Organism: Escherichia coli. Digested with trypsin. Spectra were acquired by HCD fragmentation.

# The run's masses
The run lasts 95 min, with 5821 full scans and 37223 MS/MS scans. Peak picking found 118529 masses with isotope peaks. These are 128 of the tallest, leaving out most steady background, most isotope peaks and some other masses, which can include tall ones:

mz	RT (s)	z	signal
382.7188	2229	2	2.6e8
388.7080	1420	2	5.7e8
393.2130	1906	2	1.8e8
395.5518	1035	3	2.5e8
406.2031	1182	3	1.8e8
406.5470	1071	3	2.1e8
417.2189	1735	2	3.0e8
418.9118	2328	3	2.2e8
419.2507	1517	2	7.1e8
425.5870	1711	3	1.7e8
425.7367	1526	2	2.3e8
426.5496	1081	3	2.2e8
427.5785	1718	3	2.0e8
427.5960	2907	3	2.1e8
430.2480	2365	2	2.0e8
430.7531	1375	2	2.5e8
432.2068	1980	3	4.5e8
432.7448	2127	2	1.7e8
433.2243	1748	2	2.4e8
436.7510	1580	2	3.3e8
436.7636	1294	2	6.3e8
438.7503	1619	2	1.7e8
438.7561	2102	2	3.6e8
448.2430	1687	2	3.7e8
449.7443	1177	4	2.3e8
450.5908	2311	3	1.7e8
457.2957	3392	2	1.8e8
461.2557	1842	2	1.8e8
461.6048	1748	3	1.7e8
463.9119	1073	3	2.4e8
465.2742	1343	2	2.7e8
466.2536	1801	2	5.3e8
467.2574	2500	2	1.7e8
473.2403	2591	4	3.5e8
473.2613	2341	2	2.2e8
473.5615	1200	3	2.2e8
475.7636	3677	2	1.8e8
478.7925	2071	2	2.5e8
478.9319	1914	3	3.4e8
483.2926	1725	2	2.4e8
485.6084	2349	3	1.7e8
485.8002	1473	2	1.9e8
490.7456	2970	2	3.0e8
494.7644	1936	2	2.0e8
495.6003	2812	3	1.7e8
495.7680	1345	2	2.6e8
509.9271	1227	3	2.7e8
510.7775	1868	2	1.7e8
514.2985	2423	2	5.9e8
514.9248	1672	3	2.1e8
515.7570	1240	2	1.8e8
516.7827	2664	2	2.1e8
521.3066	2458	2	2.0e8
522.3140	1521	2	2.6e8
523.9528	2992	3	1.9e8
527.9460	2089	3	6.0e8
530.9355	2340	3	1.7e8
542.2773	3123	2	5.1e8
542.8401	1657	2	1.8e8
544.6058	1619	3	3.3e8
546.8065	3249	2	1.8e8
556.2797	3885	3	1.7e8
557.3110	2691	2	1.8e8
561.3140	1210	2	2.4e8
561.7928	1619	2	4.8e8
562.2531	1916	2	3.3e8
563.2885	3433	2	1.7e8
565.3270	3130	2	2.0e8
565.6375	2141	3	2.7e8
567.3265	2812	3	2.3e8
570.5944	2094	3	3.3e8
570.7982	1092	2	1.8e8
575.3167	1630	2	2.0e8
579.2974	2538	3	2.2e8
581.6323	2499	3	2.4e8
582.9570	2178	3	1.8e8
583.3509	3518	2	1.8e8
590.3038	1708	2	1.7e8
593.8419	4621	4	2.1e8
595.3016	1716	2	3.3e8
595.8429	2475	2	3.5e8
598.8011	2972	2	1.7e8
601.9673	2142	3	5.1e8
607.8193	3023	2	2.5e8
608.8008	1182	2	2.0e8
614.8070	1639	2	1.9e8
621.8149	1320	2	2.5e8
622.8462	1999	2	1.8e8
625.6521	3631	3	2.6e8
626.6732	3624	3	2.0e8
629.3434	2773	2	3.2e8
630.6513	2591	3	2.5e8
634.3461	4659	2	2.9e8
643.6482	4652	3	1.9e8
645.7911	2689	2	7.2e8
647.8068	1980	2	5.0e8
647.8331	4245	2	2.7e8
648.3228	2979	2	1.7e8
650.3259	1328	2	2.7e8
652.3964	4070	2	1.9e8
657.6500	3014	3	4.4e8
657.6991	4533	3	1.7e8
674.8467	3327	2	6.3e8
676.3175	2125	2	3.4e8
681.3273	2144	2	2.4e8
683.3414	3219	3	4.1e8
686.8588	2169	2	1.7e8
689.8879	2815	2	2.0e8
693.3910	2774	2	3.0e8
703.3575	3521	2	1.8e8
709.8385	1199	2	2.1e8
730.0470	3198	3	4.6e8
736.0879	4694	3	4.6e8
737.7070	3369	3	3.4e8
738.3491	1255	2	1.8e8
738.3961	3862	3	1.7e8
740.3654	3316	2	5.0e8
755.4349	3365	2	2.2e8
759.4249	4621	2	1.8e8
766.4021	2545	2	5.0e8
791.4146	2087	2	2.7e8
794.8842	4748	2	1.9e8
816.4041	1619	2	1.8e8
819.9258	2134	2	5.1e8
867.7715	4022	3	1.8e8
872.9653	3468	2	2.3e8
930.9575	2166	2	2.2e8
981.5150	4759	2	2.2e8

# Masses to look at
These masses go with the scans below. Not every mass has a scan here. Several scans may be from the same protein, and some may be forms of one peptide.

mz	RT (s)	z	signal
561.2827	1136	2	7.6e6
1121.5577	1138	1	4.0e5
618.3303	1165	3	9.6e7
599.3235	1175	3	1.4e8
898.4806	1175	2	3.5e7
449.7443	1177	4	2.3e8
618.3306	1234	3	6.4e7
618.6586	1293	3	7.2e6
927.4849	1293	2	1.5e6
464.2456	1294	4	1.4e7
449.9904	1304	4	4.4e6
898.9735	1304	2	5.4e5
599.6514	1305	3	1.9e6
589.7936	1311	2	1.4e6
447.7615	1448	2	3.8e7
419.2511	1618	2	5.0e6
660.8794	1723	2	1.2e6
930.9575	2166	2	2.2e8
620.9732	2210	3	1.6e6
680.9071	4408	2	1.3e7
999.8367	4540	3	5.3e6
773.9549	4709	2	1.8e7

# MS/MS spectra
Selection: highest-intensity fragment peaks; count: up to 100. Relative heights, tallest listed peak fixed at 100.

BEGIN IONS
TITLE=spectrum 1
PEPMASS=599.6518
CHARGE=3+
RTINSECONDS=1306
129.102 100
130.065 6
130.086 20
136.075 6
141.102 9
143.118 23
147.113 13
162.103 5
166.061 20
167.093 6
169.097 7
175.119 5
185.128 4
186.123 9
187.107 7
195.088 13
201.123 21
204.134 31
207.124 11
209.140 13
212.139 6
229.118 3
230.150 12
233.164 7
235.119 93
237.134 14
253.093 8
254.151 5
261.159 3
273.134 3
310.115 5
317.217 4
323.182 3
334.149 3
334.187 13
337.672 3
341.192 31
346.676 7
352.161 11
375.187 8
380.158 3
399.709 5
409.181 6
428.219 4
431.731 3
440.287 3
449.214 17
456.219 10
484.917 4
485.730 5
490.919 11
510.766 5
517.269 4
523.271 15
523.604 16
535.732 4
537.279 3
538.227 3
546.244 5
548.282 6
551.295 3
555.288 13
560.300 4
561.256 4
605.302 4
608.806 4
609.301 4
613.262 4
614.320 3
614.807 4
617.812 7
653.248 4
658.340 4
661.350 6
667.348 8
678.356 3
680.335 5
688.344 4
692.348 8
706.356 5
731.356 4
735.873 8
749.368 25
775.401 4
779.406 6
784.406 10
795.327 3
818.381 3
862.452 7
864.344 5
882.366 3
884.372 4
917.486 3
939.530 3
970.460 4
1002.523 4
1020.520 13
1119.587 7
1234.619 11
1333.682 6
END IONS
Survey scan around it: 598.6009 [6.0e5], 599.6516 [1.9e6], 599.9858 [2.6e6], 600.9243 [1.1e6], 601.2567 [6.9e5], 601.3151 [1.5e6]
Hits:
1. TKPHVN[+0.9840]VGTIGHVDHGK: very high, 99%
Fragment annotation: 147.11 y(1), 204.13 y(2), 341.19 y(3), 456.22 y(4), 555.29 y(5), 692.35 y(6), 346.68 y(6)²⁺, 749.37 y(7), 375.19 y(7)²⁺, 862.45 y(8), 431.73 y(8)²⁺, 1020.52 y(10), 510.77 y(10)²⁺, 1119.59 y(11), 560.30 y(11)²⁺, 1234.62 y(12), 617.81 y(12)²⁺, 1333.68 y(13), 667.35 y(13)²⁺, 735.87 y(14)²⁺, 490.92 y(14)³⁺, 784.41 y(15)²⁺, 523.27 y(15)³⁺, 230.15 b(2), 678.36 b(6), 129.10 y(1)-H2O, 130.09 y(1)-NH3, 186.12 y(2)-H2O, 187.11 y(2)-NH3, 323.18 y(3)-H2O, 537.28 y(5)-H2O, 337.67 y(6)-H2O²⁺, 731.36 y(7)-H2O, 551.30 y(11)-H2O²⁺, 608.81 y(12)-H2O²⁺, 609.30 y(12)-NH3²⁺, 658.34 y(13)-H2O²⁺, 775.40 y(15)-H2O²⁺, 212.14 b(2)-H2O, 917.49 b(9)-H2O, 310.12 DHG internal, 334.19 PHV internal, 352.16 HVN[+0.9840] internal, 409.18 GHVD internal, 449.21 PHVN[+0.9840] internal, 548.28 PHVN[+0.9840]V internal, 605.30 PHVN[+0.9840]VG internal, 523.60 y(15)³⁺ 13C

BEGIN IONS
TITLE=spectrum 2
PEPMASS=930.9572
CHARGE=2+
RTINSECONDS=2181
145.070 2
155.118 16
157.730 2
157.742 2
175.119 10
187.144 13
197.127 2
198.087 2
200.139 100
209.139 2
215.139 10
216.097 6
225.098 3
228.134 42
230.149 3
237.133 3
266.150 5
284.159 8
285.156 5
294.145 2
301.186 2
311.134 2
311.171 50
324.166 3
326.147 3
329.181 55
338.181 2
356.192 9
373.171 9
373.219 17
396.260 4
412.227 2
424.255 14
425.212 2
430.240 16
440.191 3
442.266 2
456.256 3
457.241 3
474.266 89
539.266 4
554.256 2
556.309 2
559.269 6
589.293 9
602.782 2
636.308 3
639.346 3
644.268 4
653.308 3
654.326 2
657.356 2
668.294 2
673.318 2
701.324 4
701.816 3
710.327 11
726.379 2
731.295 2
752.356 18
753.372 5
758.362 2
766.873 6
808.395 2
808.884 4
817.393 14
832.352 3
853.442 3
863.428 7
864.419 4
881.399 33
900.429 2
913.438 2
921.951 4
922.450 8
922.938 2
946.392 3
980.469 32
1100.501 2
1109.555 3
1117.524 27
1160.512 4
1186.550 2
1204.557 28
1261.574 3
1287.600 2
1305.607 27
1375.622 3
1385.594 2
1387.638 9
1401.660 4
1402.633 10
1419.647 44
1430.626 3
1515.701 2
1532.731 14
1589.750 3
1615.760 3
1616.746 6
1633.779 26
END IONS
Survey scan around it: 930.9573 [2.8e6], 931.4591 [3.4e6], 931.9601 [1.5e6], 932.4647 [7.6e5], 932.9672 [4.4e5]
Hits:
1. [+57.0215]-GITINTSHVEYDTPTR: moderate, 70%
Fragment annotation: 175.12 y(1), 373.22 y(3), 474.27 y(4), 589.29 y(5), 752.36 y(6), 881.40 y(7), 980.47 y(8), 1117.52 y(9), 559.27 y(9)²⁺, 1204.56 y(10), 602.78 y(10)²⁺, 1305.61 y(11), 653.31 y(11)²⁺, 1419.65 y(12), 710.33 y(12)²⁺, 1532.73 y(13), 766.87 y(13)²⁺, 1633.78 y(14), 817.39 y(14)²⁺, 228.13 b(2), 329.18 b(3), 442.27 b(4), 556.31 b(5), 657.36 b(6), 1109.56 b(10), 1387.64 b(12), 356.19 y(3)-NH3, 456.26 y(4)-H2O, 457.24 y(4)-NH3, 1100.50 y(9)-NH3, 1186.55 y(10)-H2O, 1287.60 y(11)-H2O, 1402.63 y(12)-NH3, 701.32 y(12)-H2O²⁺, 701.82 y(12)-NH3²⁺, 1515.70 y(13)-NH3, 758.36 y(13)-NH3²⁺, 1615.76 y(14)-H2O, 1616.75 y(14)-NH3, 808.40 y(14)-H2O²⁺, 808.88 y(14)-NH3²⁺, 311.17 b(3)-H2O, 424.26 b(4)-H2O, 639.35 b(6)-H2O, 726.38 b(7)-H2O, 863.43 b(8)-H2O, 864.42 b(8)-NH3, 200.14 a(2), 301.19 a(3), 921.95 p-H2O²⁺, 922.45 p-NH3²⁺, 187.14 IT-CO internal, 197.13 IT-H2O internal, 198.09 NT-H2O internal, 209.14 HV-CO internal, 215.14 IT internal, 216.10 NT internal, 225.10 SH internal, 237.13 HV internal, 324.17 SHV internal, 326.15 TSH internal, 425.21 TSHV internal, 440.19 NTSH internal

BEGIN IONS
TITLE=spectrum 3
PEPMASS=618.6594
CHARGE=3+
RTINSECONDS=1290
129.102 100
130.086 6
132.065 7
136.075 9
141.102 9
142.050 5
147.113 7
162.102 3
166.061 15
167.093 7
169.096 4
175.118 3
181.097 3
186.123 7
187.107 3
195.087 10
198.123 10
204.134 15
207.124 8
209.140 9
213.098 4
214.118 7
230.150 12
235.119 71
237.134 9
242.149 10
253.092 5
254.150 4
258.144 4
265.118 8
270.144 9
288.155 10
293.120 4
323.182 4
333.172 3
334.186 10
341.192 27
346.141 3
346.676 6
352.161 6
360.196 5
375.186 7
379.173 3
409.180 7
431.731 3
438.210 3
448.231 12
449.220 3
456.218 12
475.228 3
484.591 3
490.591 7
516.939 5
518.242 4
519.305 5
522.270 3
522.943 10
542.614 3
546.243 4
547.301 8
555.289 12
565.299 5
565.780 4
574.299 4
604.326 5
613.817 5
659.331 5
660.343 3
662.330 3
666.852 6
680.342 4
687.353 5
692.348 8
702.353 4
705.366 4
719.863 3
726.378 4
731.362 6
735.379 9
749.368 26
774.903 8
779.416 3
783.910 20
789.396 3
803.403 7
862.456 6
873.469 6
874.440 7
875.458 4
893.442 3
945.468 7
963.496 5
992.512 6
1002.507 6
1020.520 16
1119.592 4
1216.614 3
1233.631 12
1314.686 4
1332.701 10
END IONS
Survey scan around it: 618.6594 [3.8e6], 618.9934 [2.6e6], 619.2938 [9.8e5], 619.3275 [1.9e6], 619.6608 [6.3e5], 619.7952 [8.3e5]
Relative to scan 1, the neutral mass is about 57.02 Da heavier. Recurring here: that scan's y(6), y(6)²⁺, y(7), y(7)²⁺, y(8), y(8)²⁺, y(10) and y(11). Moved by the same mass: scan 1's b(6) to 735.38.
Hits:
1. TK[+58.0055]PHVNVGTIGHVDHGK: moderate, 70%
Fragment annotation: 147.11 y(1), 204.13 y(2), 341.19 y(3), 456.22 y(4), 555.29 y(5), 692.35 y(6), 346.68 y(6)²⁺, 749.37 y(7), 375.19 y(7)²⁺, 862.46 y(8), 431.73 y(8)²⁺, 963.50 y(9), 1020.52 y(10), 1119.59 y(11), 1233.63 y(12), 1332.70 y(13), 666.85 y(13)²⁺, 490.59 y(14)³⁺, 783.91 y(15)²⁺, 522.94 y(15)³⁺, 288.16 b(2), 522.27 b(4), 735.38 b(6), 992.51 b(9), 129.10 y(1)-H2O, 130.09 y(1)-NH3, 186.12 y(2)-H2O, 187.11 y(2)-NH3, 323.18 y(3)-H2O, 438.21 y(4)-H2O, 731.36 y(7)-H2O, 1002.51 y(10)-H2O, 1216.61 y(12)-NH3, 1314.69 y(13)-H2O, 726.38 y(14)-H2O²⁺, 774.90 y(15)-H2O²⁺, 270.14 b(2)-H2O, 874.44 b(8)-NH3, 258.14 VGT internal, 334.19 PHV internal, 352.16 HVD internal, 409.18 GHVD internal, 448.23 PHVN internal, 547.30 PHVNV internal

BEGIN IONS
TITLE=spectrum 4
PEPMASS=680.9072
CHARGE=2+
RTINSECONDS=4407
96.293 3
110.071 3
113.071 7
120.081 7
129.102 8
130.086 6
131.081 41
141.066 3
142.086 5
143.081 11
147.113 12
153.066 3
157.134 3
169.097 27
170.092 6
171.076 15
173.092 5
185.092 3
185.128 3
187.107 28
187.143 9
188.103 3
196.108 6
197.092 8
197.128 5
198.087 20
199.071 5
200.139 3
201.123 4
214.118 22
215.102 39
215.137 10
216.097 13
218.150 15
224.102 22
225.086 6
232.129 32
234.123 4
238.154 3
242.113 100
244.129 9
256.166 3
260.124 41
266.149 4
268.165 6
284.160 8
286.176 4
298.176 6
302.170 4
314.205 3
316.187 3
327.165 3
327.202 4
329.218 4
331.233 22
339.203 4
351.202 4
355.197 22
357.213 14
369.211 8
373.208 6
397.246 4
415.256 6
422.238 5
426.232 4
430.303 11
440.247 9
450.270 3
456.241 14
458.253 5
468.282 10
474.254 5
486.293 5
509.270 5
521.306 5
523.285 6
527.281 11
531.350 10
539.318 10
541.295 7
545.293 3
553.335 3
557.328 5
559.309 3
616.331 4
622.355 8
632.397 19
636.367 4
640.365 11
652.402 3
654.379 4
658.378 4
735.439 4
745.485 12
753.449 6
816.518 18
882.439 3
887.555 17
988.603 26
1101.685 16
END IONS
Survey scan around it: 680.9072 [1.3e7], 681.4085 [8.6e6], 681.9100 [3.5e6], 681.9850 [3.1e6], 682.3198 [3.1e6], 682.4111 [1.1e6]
Hits:
1. [+57.0215]-TTLTAAITTVLAK: moderate, 70%
Fragment annotation: 147.11 y(1), 218.15 y(2), 331.23 y(3), 430.30 y(4), 531.35 y(5), 632.40 y(6), 745.49 y(7), 816.52 y(8), 887.56 y(9), 988.60 y(10), 1101.69 y(11), 260.12 b(2), 373.21 b(3), 474.25 b(4), 545.29 b(5), 616.33 b(6), 129.10 y(1)-H2O, 130.09 y(1)-NH3, 200.14 y(2)-H2O, 201.12 y(2)-NH3, 314.21 y(3)-NH3, 486.29 y(10)-NH3²⁺, 242.11 b(2)-H2O, 355.20 b(3)-H2O, 456.24 b(4)-H2O, 527.28 b(5)-H2O, 131.08 a(1), 232.13 a(2), 143.08 AA internal, 157.13 AI-CO internal, 173.09 TA internal, 185.13 AI internal, 187.14 TL-CO internal, 197.13 TL-H2O internal, 215.14 TL internal, 244.13 TAA internal, 256.17 AAI internal, 268.17 LTA-H2O internal, 284.16 TTV-H2O internal, 286.18 LTA internal, 298.18 TLT-H2O internal, 302.17 TTV internal, 316.19 TLT internal, 357.21 LTAA internal, 415.26 ITTV internal

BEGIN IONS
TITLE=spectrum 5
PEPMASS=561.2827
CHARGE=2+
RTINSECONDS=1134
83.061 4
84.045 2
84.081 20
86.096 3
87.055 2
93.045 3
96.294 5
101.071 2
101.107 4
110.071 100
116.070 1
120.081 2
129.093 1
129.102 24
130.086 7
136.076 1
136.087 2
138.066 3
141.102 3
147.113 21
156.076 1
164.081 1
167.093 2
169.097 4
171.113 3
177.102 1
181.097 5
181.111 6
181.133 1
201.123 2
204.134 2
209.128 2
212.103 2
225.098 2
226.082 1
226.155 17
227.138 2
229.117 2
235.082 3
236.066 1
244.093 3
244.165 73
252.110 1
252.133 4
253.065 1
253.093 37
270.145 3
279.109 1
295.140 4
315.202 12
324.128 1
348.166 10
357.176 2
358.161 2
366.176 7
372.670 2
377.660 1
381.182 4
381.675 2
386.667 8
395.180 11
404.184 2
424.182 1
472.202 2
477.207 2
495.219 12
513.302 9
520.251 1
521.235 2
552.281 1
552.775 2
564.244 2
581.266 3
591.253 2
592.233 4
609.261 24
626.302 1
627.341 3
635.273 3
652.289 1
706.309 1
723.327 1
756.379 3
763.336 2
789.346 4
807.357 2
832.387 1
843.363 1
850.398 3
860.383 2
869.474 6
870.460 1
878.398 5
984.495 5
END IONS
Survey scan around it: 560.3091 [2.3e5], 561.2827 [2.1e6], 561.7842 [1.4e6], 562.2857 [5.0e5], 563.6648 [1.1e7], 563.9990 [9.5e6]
Hits:
1. HDLENPTAPK: very high, 99%
Fragment annotation: 147.11 y(1), 244.17 y(2), 315.20 y(3), 513.30 y(5), 627.34 y(6), 869.47 y(8), 984.50 y(9), 253.09 b(2), 366.18 b(3), 495.22 b(4), 609.26 b(5), 706.31 b(6), 807.36 b(7), 404.18 b(7)²⁺, 878.40 b(8), 129.10 y(1)-H2O, 130.09 y(1)-NH3, 226.16 y(2)-H2O, 227.14 y(2)-NH3, 235.08 b(2)-H2O, 348.17 b(3)-H2O, 477.21 b(4)-H2O, 591.25 b(5)-H2O, 592.23 b(5)-NH3, 789.35 b(7)-H2O, 395.18 b(7)-H2O²⁺, 860.38 b(8)-H2O, 225.10 a(2), 581.27 a(5), 850.40 a(8), 552.28 p-H2O²⁺, 141.10 AP-CO internal, 169.10 AP internal, 201.12 DL-CO internal, 212.10 NP internal, 226.08 EN-H2O internal, 229.12 DL internal, 244.09 EN internal, 252.13 PTA-H2O internal, 270.15 PTA internal, 357.18 LEN internal, 358.16 DLE internal, 472.20 DLEN internal, 84.05 imm. E-H2O, 84.08 imm. K-NH3, 86.10 imm. L/I, 87.06 imm. N, 101.11 imm. K, 110.07 imm. H

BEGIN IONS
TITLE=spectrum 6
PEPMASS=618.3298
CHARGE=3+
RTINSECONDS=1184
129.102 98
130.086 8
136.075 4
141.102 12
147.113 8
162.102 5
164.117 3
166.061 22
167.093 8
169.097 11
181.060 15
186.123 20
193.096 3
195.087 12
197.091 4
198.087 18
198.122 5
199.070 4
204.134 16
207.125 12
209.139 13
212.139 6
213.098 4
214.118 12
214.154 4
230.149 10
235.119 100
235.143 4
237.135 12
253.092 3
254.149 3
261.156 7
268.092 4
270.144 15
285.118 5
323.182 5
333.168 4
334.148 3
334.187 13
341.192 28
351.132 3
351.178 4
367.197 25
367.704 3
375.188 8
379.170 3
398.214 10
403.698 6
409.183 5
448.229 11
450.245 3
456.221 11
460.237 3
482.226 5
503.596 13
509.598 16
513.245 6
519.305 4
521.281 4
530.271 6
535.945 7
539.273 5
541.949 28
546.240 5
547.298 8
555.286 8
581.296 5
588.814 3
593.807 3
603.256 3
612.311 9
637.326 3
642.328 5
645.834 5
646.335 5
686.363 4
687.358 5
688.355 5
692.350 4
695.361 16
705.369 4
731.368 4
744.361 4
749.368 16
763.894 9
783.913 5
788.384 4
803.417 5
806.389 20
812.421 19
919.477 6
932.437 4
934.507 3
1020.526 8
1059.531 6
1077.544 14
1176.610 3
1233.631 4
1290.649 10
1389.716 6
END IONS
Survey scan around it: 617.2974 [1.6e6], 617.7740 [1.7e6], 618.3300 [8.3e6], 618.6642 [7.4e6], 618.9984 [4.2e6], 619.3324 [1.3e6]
Compared with scan 1, the neutral mass is about 56.03 Da heavier. Shared peaks include that scan's b(2), y(1), y(2), y(3), y(4) and y(5). Moved by the same mass, divided by the ion's charge: that scan's y(12) to 1290.65, y(12)²⁺ to 645.83, y(13) to 1389.72, y(13)²⁺ to 695.36, y(14)²⁺ to 763.89.
Hits:
1. TKPHVNVGTIGH[+57.0215]VDHGK: moderate, 65%
2. TKPHVNVGTIGHVDH[+57.0215]GK: very low, 5%
Fragment annotation (top candidate): 147.11 y(1), 204.13 y(2), 341.19 y(3), 456.22 y(4), 555.29 y(5), 749.37 y(6), 375.19 y(6)²⁺, 806.39 y(7), 403.70 y(7)²⁺, 919.48 y(8), 460.24 y(8)²⁺, 1020.53 y(9), 1077.54 y(10), 539.27 y(10)²⁺, 1176.61 y(11), 588.81 y(11)²⁺, 1290.65 y(12), 645.83 y(12)²⁺, 1389.72 y(13), 695.36 y(13)²⁺, 763.89 y(14)²⁺, 509.60 y(14)³⁺, 812.42 y(15)²⁺, 541.95 y(15)³⁺, 230.15 b(2), 934.51 b(9), 129.10 y(1)-H2O, 130.09 y(1)-NH3, 186.12 y(2)-H2O, 323.18 y(3)-H2O, 731.37 y(6)-H2O, 788.38 y(7)-H2O, 1059.53 y(10)-H2O, 530.27 y(10)-H2O²⁺, 637.33 y(12)-NH3²⁺, 686.36 y(13)-H2O²⁺, 803.42 y(15)-H2O²⁺, 212.14 b(2)-H2O, 334.19 PHV internal, 351.18 HVN internal, 409.18 H[+57.0215]VD internal, 448.23 PHVN internal, 450.25 HVNV internal, 546.24 H[+57.0215]VDH internal, 547.30 PHVNV internal, 646.34 y(12)²⁺ 13C

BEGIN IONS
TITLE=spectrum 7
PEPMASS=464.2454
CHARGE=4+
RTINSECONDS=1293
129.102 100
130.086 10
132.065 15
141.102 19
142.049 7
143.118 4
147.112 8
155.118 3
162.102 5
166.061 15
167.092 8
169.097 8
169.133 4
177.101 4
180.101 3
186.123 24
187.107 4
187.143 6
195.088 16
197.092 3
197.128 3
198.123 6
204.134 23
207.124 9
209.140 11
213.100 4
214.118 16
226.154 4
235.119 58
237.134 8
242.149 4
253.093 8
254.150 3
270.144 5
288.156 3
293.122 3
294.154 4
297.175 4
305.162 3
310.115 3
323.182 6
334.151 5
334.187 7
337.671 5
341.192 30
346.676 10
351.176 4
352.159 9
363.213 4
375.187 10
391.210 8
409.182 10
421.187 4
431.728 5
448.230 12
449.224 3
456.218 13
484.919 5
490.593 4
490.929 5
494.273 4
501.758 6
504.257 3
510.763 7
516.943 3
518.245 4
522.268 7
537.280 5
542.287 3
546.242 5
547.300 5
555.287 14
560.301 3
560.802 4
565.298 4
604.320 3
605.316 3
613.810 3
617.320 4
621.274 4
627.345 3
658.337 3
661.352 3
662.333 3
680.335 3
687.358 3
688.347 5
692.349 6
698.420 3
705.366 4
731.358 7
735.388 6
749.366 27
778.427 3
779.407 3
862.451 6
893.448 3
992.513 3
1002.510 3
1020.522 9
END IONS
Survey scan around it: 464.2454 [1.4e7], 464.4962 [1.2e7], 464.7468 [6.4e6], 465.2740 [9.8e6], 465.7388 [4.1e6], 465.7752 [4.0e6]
Against scan 1, the neutral mass is about 57.02 Da heavier. The peaks in common include scan 1's y(6)²⁺, y(7), y(7)²⁺, y(8), y(8)²⁺, y(10), y(10)²⁺ and y(11)²⁺.
Hits:
1. TK[+58.0055]PHVNVGTIGHVDHGK: moderate, 70%
Fragment annotation: 147.11 y(1), 204.13 y(2), 341.19 y(3), 456.22 y(4), 555.29 y(5), 692.35 y(6), 346.68 y(6)²⁺, 749.37 y(7), 375.19 y(7)²⁺, 862.45 y(8), 431.73 y(8)²⁺, 1020.52 y(10), 510.76 y(10)²⁺, 560.30 y(11)²⁺, 617.32 y(12)²⁺, 490.59 y(14)³⁺, 288.16 b(2), 522.27 b(4), 992.51 b(9), 129.10 y(1)-H2O, 130.09 y(1)-NH3, 186.12 y(2)-H2O, 187.11 y(2)-NH3, 323.18 y(3)-H2O, 537.28 y(5)-H2O, 337.67 y(6)-H2O²⁺, 731.36 y(7)-H2O, 1002.51 y(10)-H2O, 501.76 y(10)-H2O²⁺, 658.34 y(13)-NH3²⁺, 270.14 b(2)-H2O, 504.26 b(4)-H2O, 494.27 a(4), 294.15 GHV internal, 310.12 DHG internal, 334.19 PHV internal, 351.18 HVN internal, 352.16 HVD internal, 409.18 GHVD internal, 448.23 PHVN internal, 547.30 PHVNV internal, 604.32 PHVNVG internal, 490.93 y(14)³⁺ 13C, 560.80 y(11)²⁺ 13C

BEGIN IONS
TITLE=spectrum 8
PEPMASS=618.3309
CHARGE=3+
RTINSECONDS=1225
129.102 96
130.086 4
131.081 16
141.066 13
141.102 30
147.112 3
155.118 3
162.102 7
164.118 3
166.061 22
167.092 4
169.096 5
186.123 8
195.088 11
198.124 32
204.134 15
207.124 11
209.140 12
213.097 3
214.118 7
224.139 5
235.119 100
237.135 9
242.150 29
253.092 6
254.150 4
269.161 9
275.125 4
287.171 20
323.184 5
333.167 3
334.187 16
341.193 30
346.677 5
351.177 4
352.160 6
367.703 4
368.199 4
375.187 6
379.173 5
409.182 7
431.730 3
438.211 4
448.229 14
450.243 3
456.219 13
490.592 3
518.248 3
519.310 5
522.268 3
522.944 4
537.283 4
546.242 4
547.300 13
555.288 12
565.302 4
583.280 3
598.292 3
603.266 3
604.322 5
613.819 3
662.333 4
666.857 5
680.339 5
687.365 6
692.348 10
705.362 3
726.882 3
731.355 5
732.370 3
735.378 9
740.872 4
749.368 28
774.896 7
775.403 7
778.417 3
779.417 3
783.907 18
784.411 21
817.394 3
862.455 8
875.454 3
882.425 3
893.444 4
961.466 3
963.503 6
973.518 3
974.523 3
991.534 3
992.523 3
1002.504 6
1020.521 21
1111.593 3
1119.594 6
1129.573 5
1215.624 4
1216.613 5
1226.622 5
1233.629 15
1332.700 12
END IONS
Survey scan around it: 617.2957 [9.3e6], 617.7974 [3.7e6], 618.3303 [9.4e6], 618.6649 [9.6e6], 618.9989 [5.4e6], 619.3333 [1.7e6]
Relative to scan 1, the neutral mass is about 56.04 Da heavier. Shared peaks include scan 1's y(6), y(6)²⁺, y(7), y(7)²⁺, y(8), y(8)²⁺, y(10) and y(11).
Hits:
1. [+57.0215]-TKPHVNVGTIGHVDHGK: low, 55%
2. TK[+57.0215]PHVNVGTIGHVDHGK: very low, 15%
Fragment annotation (top candidate): 147.11 y(1), 204.13 y(2), 341.19 y(3), 456.22 y(4), 555.29 y(5), 692.35 y(6), 346.68 y(6)²⁺, 749.37 y(7), 375.19 y(7)²⁺, 862.46 y(8), 431.73 y(8)²⁺, 963.50 y(9), 1020.52 y(10), 1119.59 y(11), 1233.63 y(12), 1332.70 y(13), 666.86 y(13)²⁺, 735.38 y(14)²⁺, 490.59 y(14)³⁺, 783.91 y(15)²⁺, 522.94 y(15)³⁺, 287.17 b(2), 367.70 b(6)²⁺, 991.53 b(9), 129.10 y(1)-H2O, 130.09 y(1)-NH3, 186.12 y(2)-H2O, 323.18 y(3)-H2O, 438.21 y(4)-H2O, 537.28 y(5)-H2O, 731.36 y(7)-H2O, 1002.50 y(10)-H2O, 1215.62 y(12)-H2O, 1216.61 y(12)-NH3, 774.90 y(15)-H2O²⁺, 775.40 y(15)-NH3²⁺, 269.16 b(2)-H2O, 973.52 b(9)-H2O, 131.08 a(1), 334.19 PHV internal, 351.18 HVN internal, 352.16 HVD internal, 409.18 GHVD internal, 448.23 PHVN internal, 450.24 HVNV internal, 547.30 PHVNV internal, 604.32 PHVNVG internal, 784.41 y(15)²⁺ 13C, 974.52 b(9)-H2O 13C

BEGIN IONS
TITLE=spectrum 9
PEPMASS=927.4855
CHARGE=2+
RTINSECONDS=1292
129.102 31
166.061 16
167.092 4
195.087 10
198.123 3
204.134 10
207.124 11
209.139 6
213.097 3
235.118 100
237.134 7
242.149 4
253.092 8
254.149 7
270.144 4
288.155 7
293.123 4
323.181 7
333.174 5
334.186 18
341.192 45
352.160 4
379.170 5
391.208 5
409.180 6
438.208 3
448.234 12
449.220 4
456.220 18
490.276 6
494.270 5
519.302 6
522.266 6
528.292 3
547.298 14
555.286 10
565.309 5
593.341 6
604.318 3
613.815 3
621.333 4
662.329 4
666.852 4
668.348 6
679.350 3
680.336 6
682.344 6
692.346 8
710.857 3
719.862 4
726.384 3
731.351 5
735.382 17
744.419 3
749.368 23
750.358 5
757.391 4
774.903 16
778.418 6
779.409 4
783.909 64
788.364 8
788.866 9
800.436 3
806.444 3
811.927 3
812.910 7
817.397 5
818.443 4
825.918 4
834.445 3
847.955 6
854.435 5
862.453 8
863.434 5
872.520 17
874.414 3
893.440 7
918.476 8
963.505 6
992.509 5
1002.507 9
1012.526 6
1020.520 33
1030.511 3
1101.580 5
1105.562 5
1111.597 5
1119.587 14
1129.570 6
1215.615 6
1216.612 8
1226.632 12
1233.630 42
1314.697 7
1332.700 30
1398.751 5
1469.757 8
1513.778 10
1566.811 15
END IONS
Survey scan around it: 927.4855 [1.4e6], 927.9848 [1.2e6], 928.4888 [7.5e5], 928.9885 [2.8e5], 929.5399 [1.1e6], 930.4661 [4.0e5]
Against scan 1, the neutral mass is about 57.02 Da heavier. Shared peaks include scan 1's y(3), y(4), y(5), y(6), y(7), y(8), y(10) and y(11). Shifted by that mass: that scan's b(6) to 735.38.
Hits:
1. TK[+58.0055]PHVNVGTIGHVDHGK: moderate, 65%
Fragment annotation: 204.13 y(2), 341.19 y(3), 456.22 y(4), 555.29 y(5), 692.35 y(6), 749.37 y(7), 862.45 y(8), 963.51 y(9), 1020.52 y(10), 1119.59 y(11), 1233.63 y(12), 1332.70 y(13), 666.85 y(13)²⁺, 1469.76 y(14), 1566.81 y(15), 783.91 y(15)²⁺, 288.16 b(2), 522.27 b(4), 621.33 b(5), 735.38 b(6), 834.45 b(7), 992.51 b(9), 1398.75 b(13), 1513.78 b(14), 757.39 b(14)²⁺, 825.92 b(15)²⁺, 854.44 b(16)²⁺, 129.10 y(1)-H2O, 323.18 y(3)-H2O, 438.21 y(4)-H2O, 731.35 y(7)-H2O, 1002.51 y(10)-H2O, 1101.58 y(11)-H2O, 1215.62 y(12)-H2O, 1216.61 y(12)-NH3, 1314.70 y(13)-H2O, 726.38 y(14)-H2O²⁺, 774.90 y(15)-H2O²⁺, 270.14 b(2)-H2O, 494.27 a(4), 593.34 a(5), 918.48 p-H2O²⁺, 167.09 GH-CO internal, 195.09 GH internal, 207.12 PH-CO internal, 209.14 HV-CO internal, 235.12 PH internal, 237.13 HV internal, 253.09 DH internal, 334.19 PHV internal, 352.16 HVD internal, 409.18 GHVD internal, 547.30 PHVNV internal, 604.32 PHVNVG internal

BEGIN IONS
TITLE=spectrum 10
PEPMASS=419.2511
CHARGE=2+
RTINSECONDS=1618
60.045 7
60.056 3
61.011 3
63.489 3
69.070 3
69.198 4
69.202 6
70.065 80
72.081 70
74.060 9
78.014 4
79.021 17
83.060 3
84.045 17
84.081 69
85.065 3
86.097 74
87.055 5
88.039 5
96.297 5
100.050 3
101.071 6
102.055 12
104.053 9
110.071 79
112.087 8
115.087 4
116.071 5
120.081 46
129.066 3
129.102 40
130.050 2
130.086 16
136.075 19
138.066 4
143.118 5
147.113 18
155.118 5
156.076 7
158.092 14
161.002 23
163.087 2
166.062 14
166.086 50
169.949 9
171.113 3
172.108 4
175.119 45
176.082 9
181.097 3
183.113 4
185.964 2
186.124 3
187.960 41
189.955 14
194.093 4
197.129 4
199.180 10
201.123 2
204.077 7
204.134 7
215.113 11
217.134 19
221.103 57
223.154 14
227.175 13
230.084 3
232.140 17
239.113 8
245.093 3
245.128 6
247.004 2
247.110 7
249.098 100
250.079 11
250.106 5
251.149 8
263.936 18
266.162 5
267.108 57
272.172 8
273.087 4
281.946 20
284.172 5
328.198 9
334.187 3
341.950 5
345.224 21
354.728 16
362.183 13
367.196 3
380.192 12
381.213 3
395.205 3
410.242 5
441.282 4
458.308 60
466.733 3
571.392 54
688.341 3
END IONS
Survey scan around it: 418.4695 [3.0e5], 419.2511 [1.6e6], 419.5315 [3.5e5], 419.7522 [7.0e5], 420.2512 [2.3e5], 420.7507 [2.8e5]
Hits:
1. EHILLGR: very high, 99%
Fragment annotation: 175.12 y(1), 232.14 y(2), 345.22 y(3), 458.31 y(4), 571.39 y(5), 354.73 y(6)²⁺, 267.11 b(2), 380.19 b(3), 158.09 y(1)-NH3, 215.11 y(2)-NH3, 328.20 y(3)-NH3, 441.28 y(4)-NH3, 249.10 b(2)-H2O, 362.18 b(3)-H2O, 102.06 a(1), 239.11 a(2), 410.24 p-H2O²⁺, 84.05 imm. E-H2O, 86.10 imm. L/I, 110.07 imm. H, 112.09 imm. R-NH3

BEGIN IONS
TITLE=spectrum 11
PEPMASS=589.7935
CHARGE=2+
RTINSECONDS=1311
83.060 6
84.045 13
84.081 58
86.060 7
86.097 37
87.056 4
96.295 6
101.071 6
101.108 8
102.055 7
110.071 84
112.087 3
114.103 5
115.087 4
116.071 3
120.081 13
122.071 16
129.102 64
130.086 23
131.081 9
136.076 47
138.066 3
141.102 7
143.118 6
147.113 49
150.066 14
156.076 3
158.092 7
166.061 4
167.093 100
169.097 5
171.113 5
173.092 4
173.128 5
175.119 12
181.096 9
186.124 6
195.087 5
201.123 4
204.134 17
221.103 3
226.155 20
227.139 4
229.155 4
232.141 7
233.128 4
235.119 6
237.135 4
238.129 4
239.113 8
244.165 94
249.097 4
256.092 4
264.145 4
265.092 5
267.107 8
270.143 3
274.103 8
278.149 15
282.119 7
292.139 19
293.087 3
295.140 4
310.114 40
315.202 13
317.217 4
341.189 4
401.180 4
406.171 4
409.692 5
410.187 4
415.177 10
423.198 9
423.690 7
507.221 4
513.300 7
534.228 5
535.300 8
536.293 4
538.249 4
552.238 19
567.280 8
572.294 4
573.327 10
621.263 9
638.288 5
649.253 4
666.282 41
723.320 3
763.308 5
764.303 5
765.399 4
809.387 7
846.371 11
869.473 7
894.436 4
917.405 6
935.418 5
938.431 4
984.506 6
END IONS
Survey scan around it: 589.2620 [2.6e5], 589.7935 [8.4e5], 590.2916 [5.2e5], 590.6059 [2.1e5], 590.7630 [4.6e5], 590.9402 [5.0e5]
Hits:
1. [+57.0215]-HDLENPTAPK: low, 45%
2. H[+57.0215]DLENPTAPK: low, 45%
Fragment annotation (top candidate): 147.11 y(1), 244.17 y(2), 315.20 y(3), 513.30 y(5), 869.47 y(8), 984.51 y(9), 195.09 b(1), 310.11 b(2), 423.20 b(3), 552.24 b(4), 666.28 b(5), 935.42 b(8), 129.10 y(1)-H2O, 130.09 y(1)-NH3, 226.16 y(2)-H2O, 227.14 y(2)-NH3, 534.23 b(4)-H2O, 649.25 b(5)-NH3, 846.37 b(7)-H2O, 423.69 b(7)-H2O²⁺, 917.41 b(8)-H2O, 167.09 a(1), 282.12 a(2), 638.29 a(5), 141.10 AP-CO internal, 169.10 AP internal, 173.09 TA internal, 270.14 PTA internal, 84.05 imm. E-H2O, 84.08 imm. K-NH3, 86.10 imm. L/I, 87.06 imm. N, 101.11 imm. K, 102.06 imm. E, 110.07 imm. H

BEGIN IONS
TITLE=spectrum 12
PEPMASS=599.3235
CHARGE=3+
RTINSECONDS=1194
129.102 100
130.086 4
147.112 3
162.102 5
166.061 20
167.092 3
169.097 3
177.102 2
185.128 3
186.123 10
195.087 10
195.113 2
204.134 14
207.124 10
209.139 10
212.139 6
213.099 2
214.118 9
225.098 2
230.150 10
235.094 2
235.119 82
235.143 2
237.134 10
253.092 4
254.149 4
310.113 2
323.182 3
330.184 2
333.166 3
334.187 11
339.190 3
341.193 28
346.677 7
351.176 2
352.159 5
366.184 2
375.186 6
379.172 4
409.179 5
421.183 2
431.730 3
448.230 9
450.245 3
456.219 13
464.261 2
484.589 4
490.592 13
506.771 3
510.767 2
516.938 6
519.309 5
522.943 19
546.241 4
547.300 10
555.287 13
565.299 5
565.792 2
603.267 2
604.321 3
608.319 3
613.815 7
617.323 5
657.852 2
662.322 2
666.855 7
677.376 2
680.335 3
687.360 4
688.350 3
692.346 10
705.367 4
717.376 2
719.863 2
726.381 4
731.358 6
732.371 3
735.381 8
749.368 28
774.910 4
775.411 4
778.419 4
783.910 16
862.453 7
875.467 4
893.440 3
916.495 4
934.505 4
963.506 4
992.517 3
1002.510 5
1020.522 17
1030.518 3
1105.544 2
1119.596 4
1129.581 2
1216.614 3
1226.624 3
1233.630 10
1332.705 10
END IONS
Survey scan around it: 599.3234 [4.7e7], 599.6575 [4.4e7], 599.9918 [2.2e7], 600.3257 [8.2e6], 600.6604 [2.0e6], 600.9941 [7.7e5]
Relative to scan 1, the neutral mass is about 0.98 Da lighter. The peaks in common include scan 1's y(6)²⁺, y(7), y(7)²⁺, y(8), y(8)²⁺, y(10), y(10)²⁺ and y(11). Moved by the same mass, divided by the ion's charge: scan 1's b(6) to 677.38, y(12) to 1233.63, y(12)²⁺ to 617.32, y(13) to 1332.71, y(13)²⁺ to 666.86.
Hits:
1. TKPHVNVGTIGHVDHGK: very high, 99%
Fragment annotation: 147.11 y(1), 204.13 y(2), 341.19 y(3), 456.22 y(4), 555.29 y(5), 692.35 y(6), 346.68 y(6)²⁺, 749.37 y(7), 375.19 y(7)²⁺, 862.45 y(8), 431.73 y(8)²⁺, 963.51 y(9), 1020.52 y(10), 510.77 y(10)²⁺, 1119.60 y(11), 1233.63 y(12), 617.32 y(12)²⁺, 1332.71 y(13), 666.86 y(13)²⁺, 735.38 y(14)²⁺, 490.59 y(14)³⁺, 783.91 y(15)²⁺, 522.94 y(15)³⁺, 230.15 b(2), 464.26 b(4), 677.38 b(6), 339.19 b(6)²⁺, 934.51 b(9), 129.10 y(1)-H2O, 130.09 y(1)-NH3, 186.12 y(2)-H2O, 323.18 y(3)-H2O, 731.36 y(7)-H2O, 366.18 y(7)-H2O²⁺, 1002.51 y(10)-H2O, 1216.61 y(12)-NH3, 608.32 y(12)-H2O²⁺, 657.85 y(13)-H2O²⁺, 726.38 y(14)-H2O²⁺, 774.91 y(15)-H2O²⁺, 212.14 b(2)-H2O, 330.18 b(6)-H2O²⁺, 916.50 b(9)-H2O, 310.11 DHG internal, 334.19 PHV internal, 351.18 HVN internal, 352.16 HVD internal, 448.23 PHVN internal, 450.25 HVNV internal, 547.30 PHVNV internal, 604.32 PHVNVG internal, 775.41 y(15)-H2O²⁺ 13C

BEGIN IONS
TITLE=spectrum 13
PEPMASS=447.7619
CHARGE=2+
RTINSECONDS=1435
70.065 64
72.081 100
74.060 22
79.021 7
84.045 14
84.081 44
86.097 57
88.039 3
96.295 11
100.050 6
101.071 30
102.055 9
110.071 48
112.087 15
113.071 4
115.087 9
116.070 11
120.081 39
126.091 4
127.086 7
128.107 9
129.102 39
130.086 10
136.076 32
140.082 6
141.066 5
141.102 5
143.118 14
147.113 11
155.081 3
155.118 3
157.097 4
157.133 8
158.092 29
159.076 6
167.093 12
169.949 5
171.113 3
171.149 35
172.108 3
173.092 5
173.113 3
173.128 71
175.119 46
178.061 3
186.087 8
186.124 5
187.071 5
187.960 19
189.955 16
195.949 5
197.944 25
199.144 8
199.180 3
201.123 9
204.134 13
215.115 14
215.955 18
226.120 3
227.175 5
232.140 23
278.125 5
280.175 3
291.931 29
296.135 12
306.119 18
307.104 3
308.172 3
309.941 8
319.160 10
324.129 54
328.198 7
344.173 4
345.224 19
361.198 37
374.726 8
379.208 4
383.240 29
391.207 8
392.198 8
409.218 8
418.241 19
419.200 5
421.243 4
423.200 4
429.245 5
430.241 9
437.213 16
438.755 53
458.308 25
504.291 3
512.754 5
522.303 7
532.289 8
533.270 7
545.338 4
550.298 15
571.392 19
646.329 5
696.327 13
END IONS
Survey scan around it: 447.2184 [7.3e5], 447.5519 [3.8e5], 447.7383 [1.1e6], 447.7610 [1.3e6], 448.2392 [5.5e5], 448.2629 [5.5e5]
Relative to scan 10, this peptide measures about 57.02 Da heavier. Recurring here: scan 10's y(1), y(2), y(3), y(4) and y(5). Moved by the same mass, divided by the ion's charge: that scan's b(2) to 324.13, b(3) to 437.21, y(6)²⁺ to 383.24.
Hits:
1. EH[+57.0215]ILLGR: moderate, 70%
Fragment annotation: 175.12 y(1), 232.14 y(2), 345.22 y(3), 458.31 y(4), 571.39 y(5), 383.24 y(6)²⁺, 324.13 b(2), 437.21 b(3), 550.30 b(4), 158.09 y(1)-NH3, 215.12 y(2)-NH3, 328.20 y(3)-NH3, 374.73 y(6)-NH3²⁺, 306.12 b(2)-H2O, 419.20 b(3)-H2O, 532.29 b(4)-H2O, 102.06 a(1), 296.14 a(2), 409.22 a(3), 522.30 a(4), 438.76 p-H2O²⁺, 84.05 imm. E-H2O, 86.10 imm. L/I, 110.07 imm. H, 112.09 imm. R-NH3

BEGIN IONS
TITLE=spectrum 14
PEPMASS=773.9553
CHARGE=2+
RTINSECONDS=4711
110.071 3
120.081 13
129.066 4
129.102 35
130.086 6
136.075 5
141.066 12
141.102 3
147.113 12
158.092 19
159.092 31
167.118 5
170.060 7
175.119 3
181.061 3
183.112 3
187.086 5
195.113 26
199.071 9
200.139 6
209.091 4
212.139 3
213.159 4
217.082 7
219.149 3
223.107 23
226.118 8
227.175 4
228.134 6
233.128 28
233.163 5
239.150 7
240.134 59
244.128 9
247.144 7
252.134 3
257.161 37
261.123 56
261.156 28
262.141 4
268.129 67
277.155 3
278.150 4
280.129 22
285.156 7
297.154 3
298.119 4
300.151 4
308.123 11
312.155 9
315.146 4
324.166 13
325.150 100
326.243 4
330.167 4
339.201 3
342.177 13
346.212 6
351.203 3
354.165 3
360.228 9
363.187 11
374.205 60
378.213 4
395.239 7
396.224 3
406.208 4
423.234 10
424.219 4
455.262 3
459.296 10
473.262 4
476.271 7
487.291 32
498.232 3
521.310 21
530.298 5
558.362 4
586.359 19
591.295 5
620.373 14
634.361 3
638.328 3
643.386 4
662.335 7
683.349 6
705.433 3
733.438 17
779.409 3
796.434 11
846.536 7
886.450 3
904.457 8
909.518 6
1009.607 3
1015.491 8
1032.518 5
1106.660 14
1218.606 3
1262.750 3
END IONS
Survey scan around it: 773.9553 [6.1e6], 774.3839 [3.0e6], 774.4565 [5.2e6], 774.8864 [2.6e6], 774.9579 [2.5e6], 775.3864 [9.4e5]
Hits: none found

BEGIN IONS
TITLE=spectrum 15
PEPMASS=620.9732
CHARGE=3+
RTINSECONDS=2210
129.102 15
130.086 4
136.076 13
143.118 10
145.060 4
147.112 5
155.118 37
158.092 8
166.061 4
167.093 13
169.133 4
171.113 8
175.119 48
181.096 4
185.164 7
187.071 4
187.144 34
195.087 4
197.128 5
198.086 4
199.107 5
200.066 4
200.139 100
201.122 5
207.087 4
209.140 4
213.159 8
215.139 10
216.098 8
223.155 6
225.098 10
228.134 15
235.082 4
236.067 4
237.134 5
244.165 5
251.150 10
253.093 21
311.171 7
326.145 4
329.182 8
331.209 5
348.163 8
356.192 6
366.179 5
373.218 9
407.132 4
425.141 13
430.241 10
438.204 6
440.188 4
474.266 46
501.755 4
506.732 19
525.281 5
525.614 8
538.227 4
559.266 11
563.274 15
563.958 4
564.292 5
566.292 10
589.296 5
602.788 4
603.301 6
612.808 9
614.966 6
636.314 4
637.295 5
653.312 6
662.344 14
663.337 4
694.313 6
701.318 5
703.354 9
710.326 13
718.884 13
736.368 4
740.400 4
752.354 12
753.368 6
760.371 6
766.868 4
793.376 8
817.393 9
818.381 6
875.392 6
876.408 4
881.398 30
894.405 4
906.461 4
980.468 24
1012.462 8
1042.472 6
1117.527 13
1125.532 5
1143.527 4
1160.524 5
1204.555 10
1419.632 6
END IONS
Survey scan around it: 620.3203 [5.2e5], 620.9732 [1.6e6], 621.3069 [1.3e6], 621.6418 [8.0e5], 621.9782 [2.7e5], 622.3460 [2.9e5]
Hits:
1. [+57.0215]-GITINTSHVEYDTPTR: moderate, 70%
Fragment annotation: 175.12 y(1), 373.22 y(3), 474.27 y(4), 589.30 y(5), 752.35 y(6), 881.40 y(7), 980.47 y(8), 1117.53 y(9), 559.27 y(9)²⁺, 1204.56 y(10), 602.79 y(10)²⁺, 653.31 y(11)²⁺, 710.33 y(12)²⁺, 766.87 y(13)²⁺, 817.39 y(14)²⁺, 228.13 b(2), 329.18 b(3), 793.38 b(14)²⁺, 158.09 y(1)-NH3, 356.19 y(3)-NH3, 701.32 y(12)-H2O²⁺, 311.17 b(3)-H2O, 200.14 a(2), 614.97 p-H2O³⁺, 171.11 TP-CO internal, 181.10 TP-H2O internal, 187.14 IT-CO internal, 197.13 IT-H2O internal, 198.09 NT-H2O internal, 199.11 TP internal, 207.09 SH-H2O internal, 209.14 HV-CO internal, 215.14 IT internal, 216.10 NT internal, 225.10 SH internal, 237.13 HV internal, 326.15 TSH internal, 366.18 HVE internal, 440.19 NTSH internal, 136.08 imm. Y

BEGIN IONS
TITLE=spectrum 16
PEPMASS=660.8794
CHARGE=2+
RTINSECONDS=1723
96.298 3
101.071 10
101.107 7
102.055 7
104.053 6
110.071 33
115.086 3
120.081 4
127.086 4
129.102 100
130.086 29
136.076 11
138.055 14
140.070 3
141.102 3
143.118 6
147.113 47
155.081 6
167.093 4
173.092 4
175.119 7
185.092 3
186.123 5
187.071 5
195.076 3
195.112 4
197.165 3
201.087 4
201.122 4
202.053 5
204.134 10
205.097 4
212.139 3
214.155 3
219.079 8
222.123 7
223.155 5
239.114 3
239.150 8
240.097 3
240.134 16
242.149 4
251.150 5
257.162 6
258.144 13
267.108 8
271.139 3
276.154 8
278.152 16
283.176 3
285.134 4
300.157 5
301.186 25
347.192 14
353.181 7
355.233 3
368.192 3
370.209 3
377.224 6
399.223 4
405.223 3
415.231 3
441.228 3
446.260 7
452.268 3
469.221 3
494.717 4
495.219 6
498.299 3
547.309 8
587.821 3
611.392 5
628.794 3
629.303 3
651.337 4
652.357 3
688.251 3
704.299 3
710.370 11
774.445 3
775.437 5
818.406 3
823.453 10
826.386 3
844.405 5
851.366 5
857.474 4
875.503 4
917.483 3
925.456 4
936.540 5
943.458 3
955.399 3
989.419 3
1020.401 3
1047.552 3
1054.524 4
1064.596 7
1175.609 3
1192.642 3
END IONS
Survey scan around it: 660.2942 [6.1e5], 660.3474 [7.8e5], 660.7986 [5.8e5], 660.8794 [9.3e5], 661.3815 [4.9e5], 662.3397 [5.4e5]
Hits:
1. KQQLLYTVAEK: very high, 99%
Fragment annotation: 147.11 y(1), 276.15 y(2), 347.19 y(3), 446.26 y(4), 547.31 y(5), 710.37 y(6), 823.45 y(7), 936.54 y(8), 1064.60 y(9), 1192.64 y(10), 257.16 b(2), 498.30 b(4), 611.39 b(5), 774.45 b(6), 875.50 b(7), 587.82 b(10)²⁺, 129.10 y(1)-H2O, 130.09 y(1)-NH3, 258.14 y(2)-H2O, 1047.55 y(9)-NH3, 1175.61 y(10)-NH3, 239.15 b(2)-H2O, 240.13 b(2)-NH3, 368.19 b(3)-NH3, 857.47 b(7)-H2O, 101.11 a(1), 652.36 p-NH3²⁺, 300.16 VAE internal, 355.23 QLL internal, 370.21 QQL internal, 101.07 imm. Q, 102.06 imm. E, 136.08 imm. Y

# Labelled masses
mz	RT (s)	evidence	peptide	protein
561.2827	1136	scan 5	HDLENPTAPK	uxuB
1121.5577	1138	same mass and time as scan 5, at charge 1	HDLENPTAPK	uxuB
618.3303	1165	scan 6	TKPHVNVGTIGH[+57.0215]VDHGK (uncertain)	tufA, if the peptide is right
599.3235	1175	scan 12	TKPHVNVGTIGHVDHGK	tufA
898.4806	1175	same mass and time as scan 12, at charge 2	TKPHVNVGTIGHVDHGK	tufA
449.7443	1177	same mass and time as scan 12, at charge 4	TKPHVNVGTIGHVDHGK	tufA
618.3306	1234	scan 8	[+57.0215]-TKPHVNVGTIGHVDHGK (uncertain)	tufA, if the peptide is right
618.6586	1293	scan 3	TK[+58.0055]PHVNVGTIGHVDHGK (uncertain)	tufA, if the peptide is right
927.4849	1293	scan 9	TK[+58.0055]PHVNVGTIGHVDHGK (uncertain)	tufA, if the peptide is right
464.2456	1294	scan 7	TK[+58.0055]PHVNVGTIGHVDHGK (uncertain)	tufA, if the peptide is right
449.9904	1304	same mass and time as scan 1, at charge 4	TKPHVN[+0.9840]VGTIGHVDHGK	tufA
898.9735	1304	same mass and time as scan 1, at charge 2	TKPHVN[+0.9840]VGTIGHVDHGK	tufA
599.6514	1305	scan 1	TKPHVN[+0.9840]VGTIGHVDHGK	tufA
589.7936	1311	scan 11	[+57.0215]-HDLENPTAPK (site uncertain)	uxuB
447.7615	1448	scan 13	EH[+57.0215]ILLGR (uncertain)	tufA, if the peptide is right
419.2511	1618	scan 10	EHILLGR	tufA
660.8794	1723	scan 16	KQQLLYTVAEK	uxuB
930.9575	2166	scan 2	[+57.0215]-GITINTSHVEYDTPTR (uncertain)	tufA, if the peptide is right
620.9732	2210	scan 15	[+57.0215]-GITINTSHVEYDTPTR (uncertain)	tufA, if the peptide is right
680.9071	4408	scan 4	[+57.0215]-TTLTAAITTVLAK (uncertain)	tufA, if the peptide is right
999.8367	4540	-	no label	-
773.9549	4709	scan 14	no label	-

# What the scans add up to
- Scans 1, 10 and 12: 2 peptides of Elongation factor Tu (tufA, P0A6N3). These scans cover residues 9-25 and 118-124 of its 394 residues. Scans 2, 3, 4, 6, 7, 8, 9, 13 and 15 may belong here too.
- Scans 5, 11 and 16: 2 peptides of D-mannonate oxidoreductase (uxuB, P39160). These scans cover residues 74-84 and 150-159 of its 486 residues.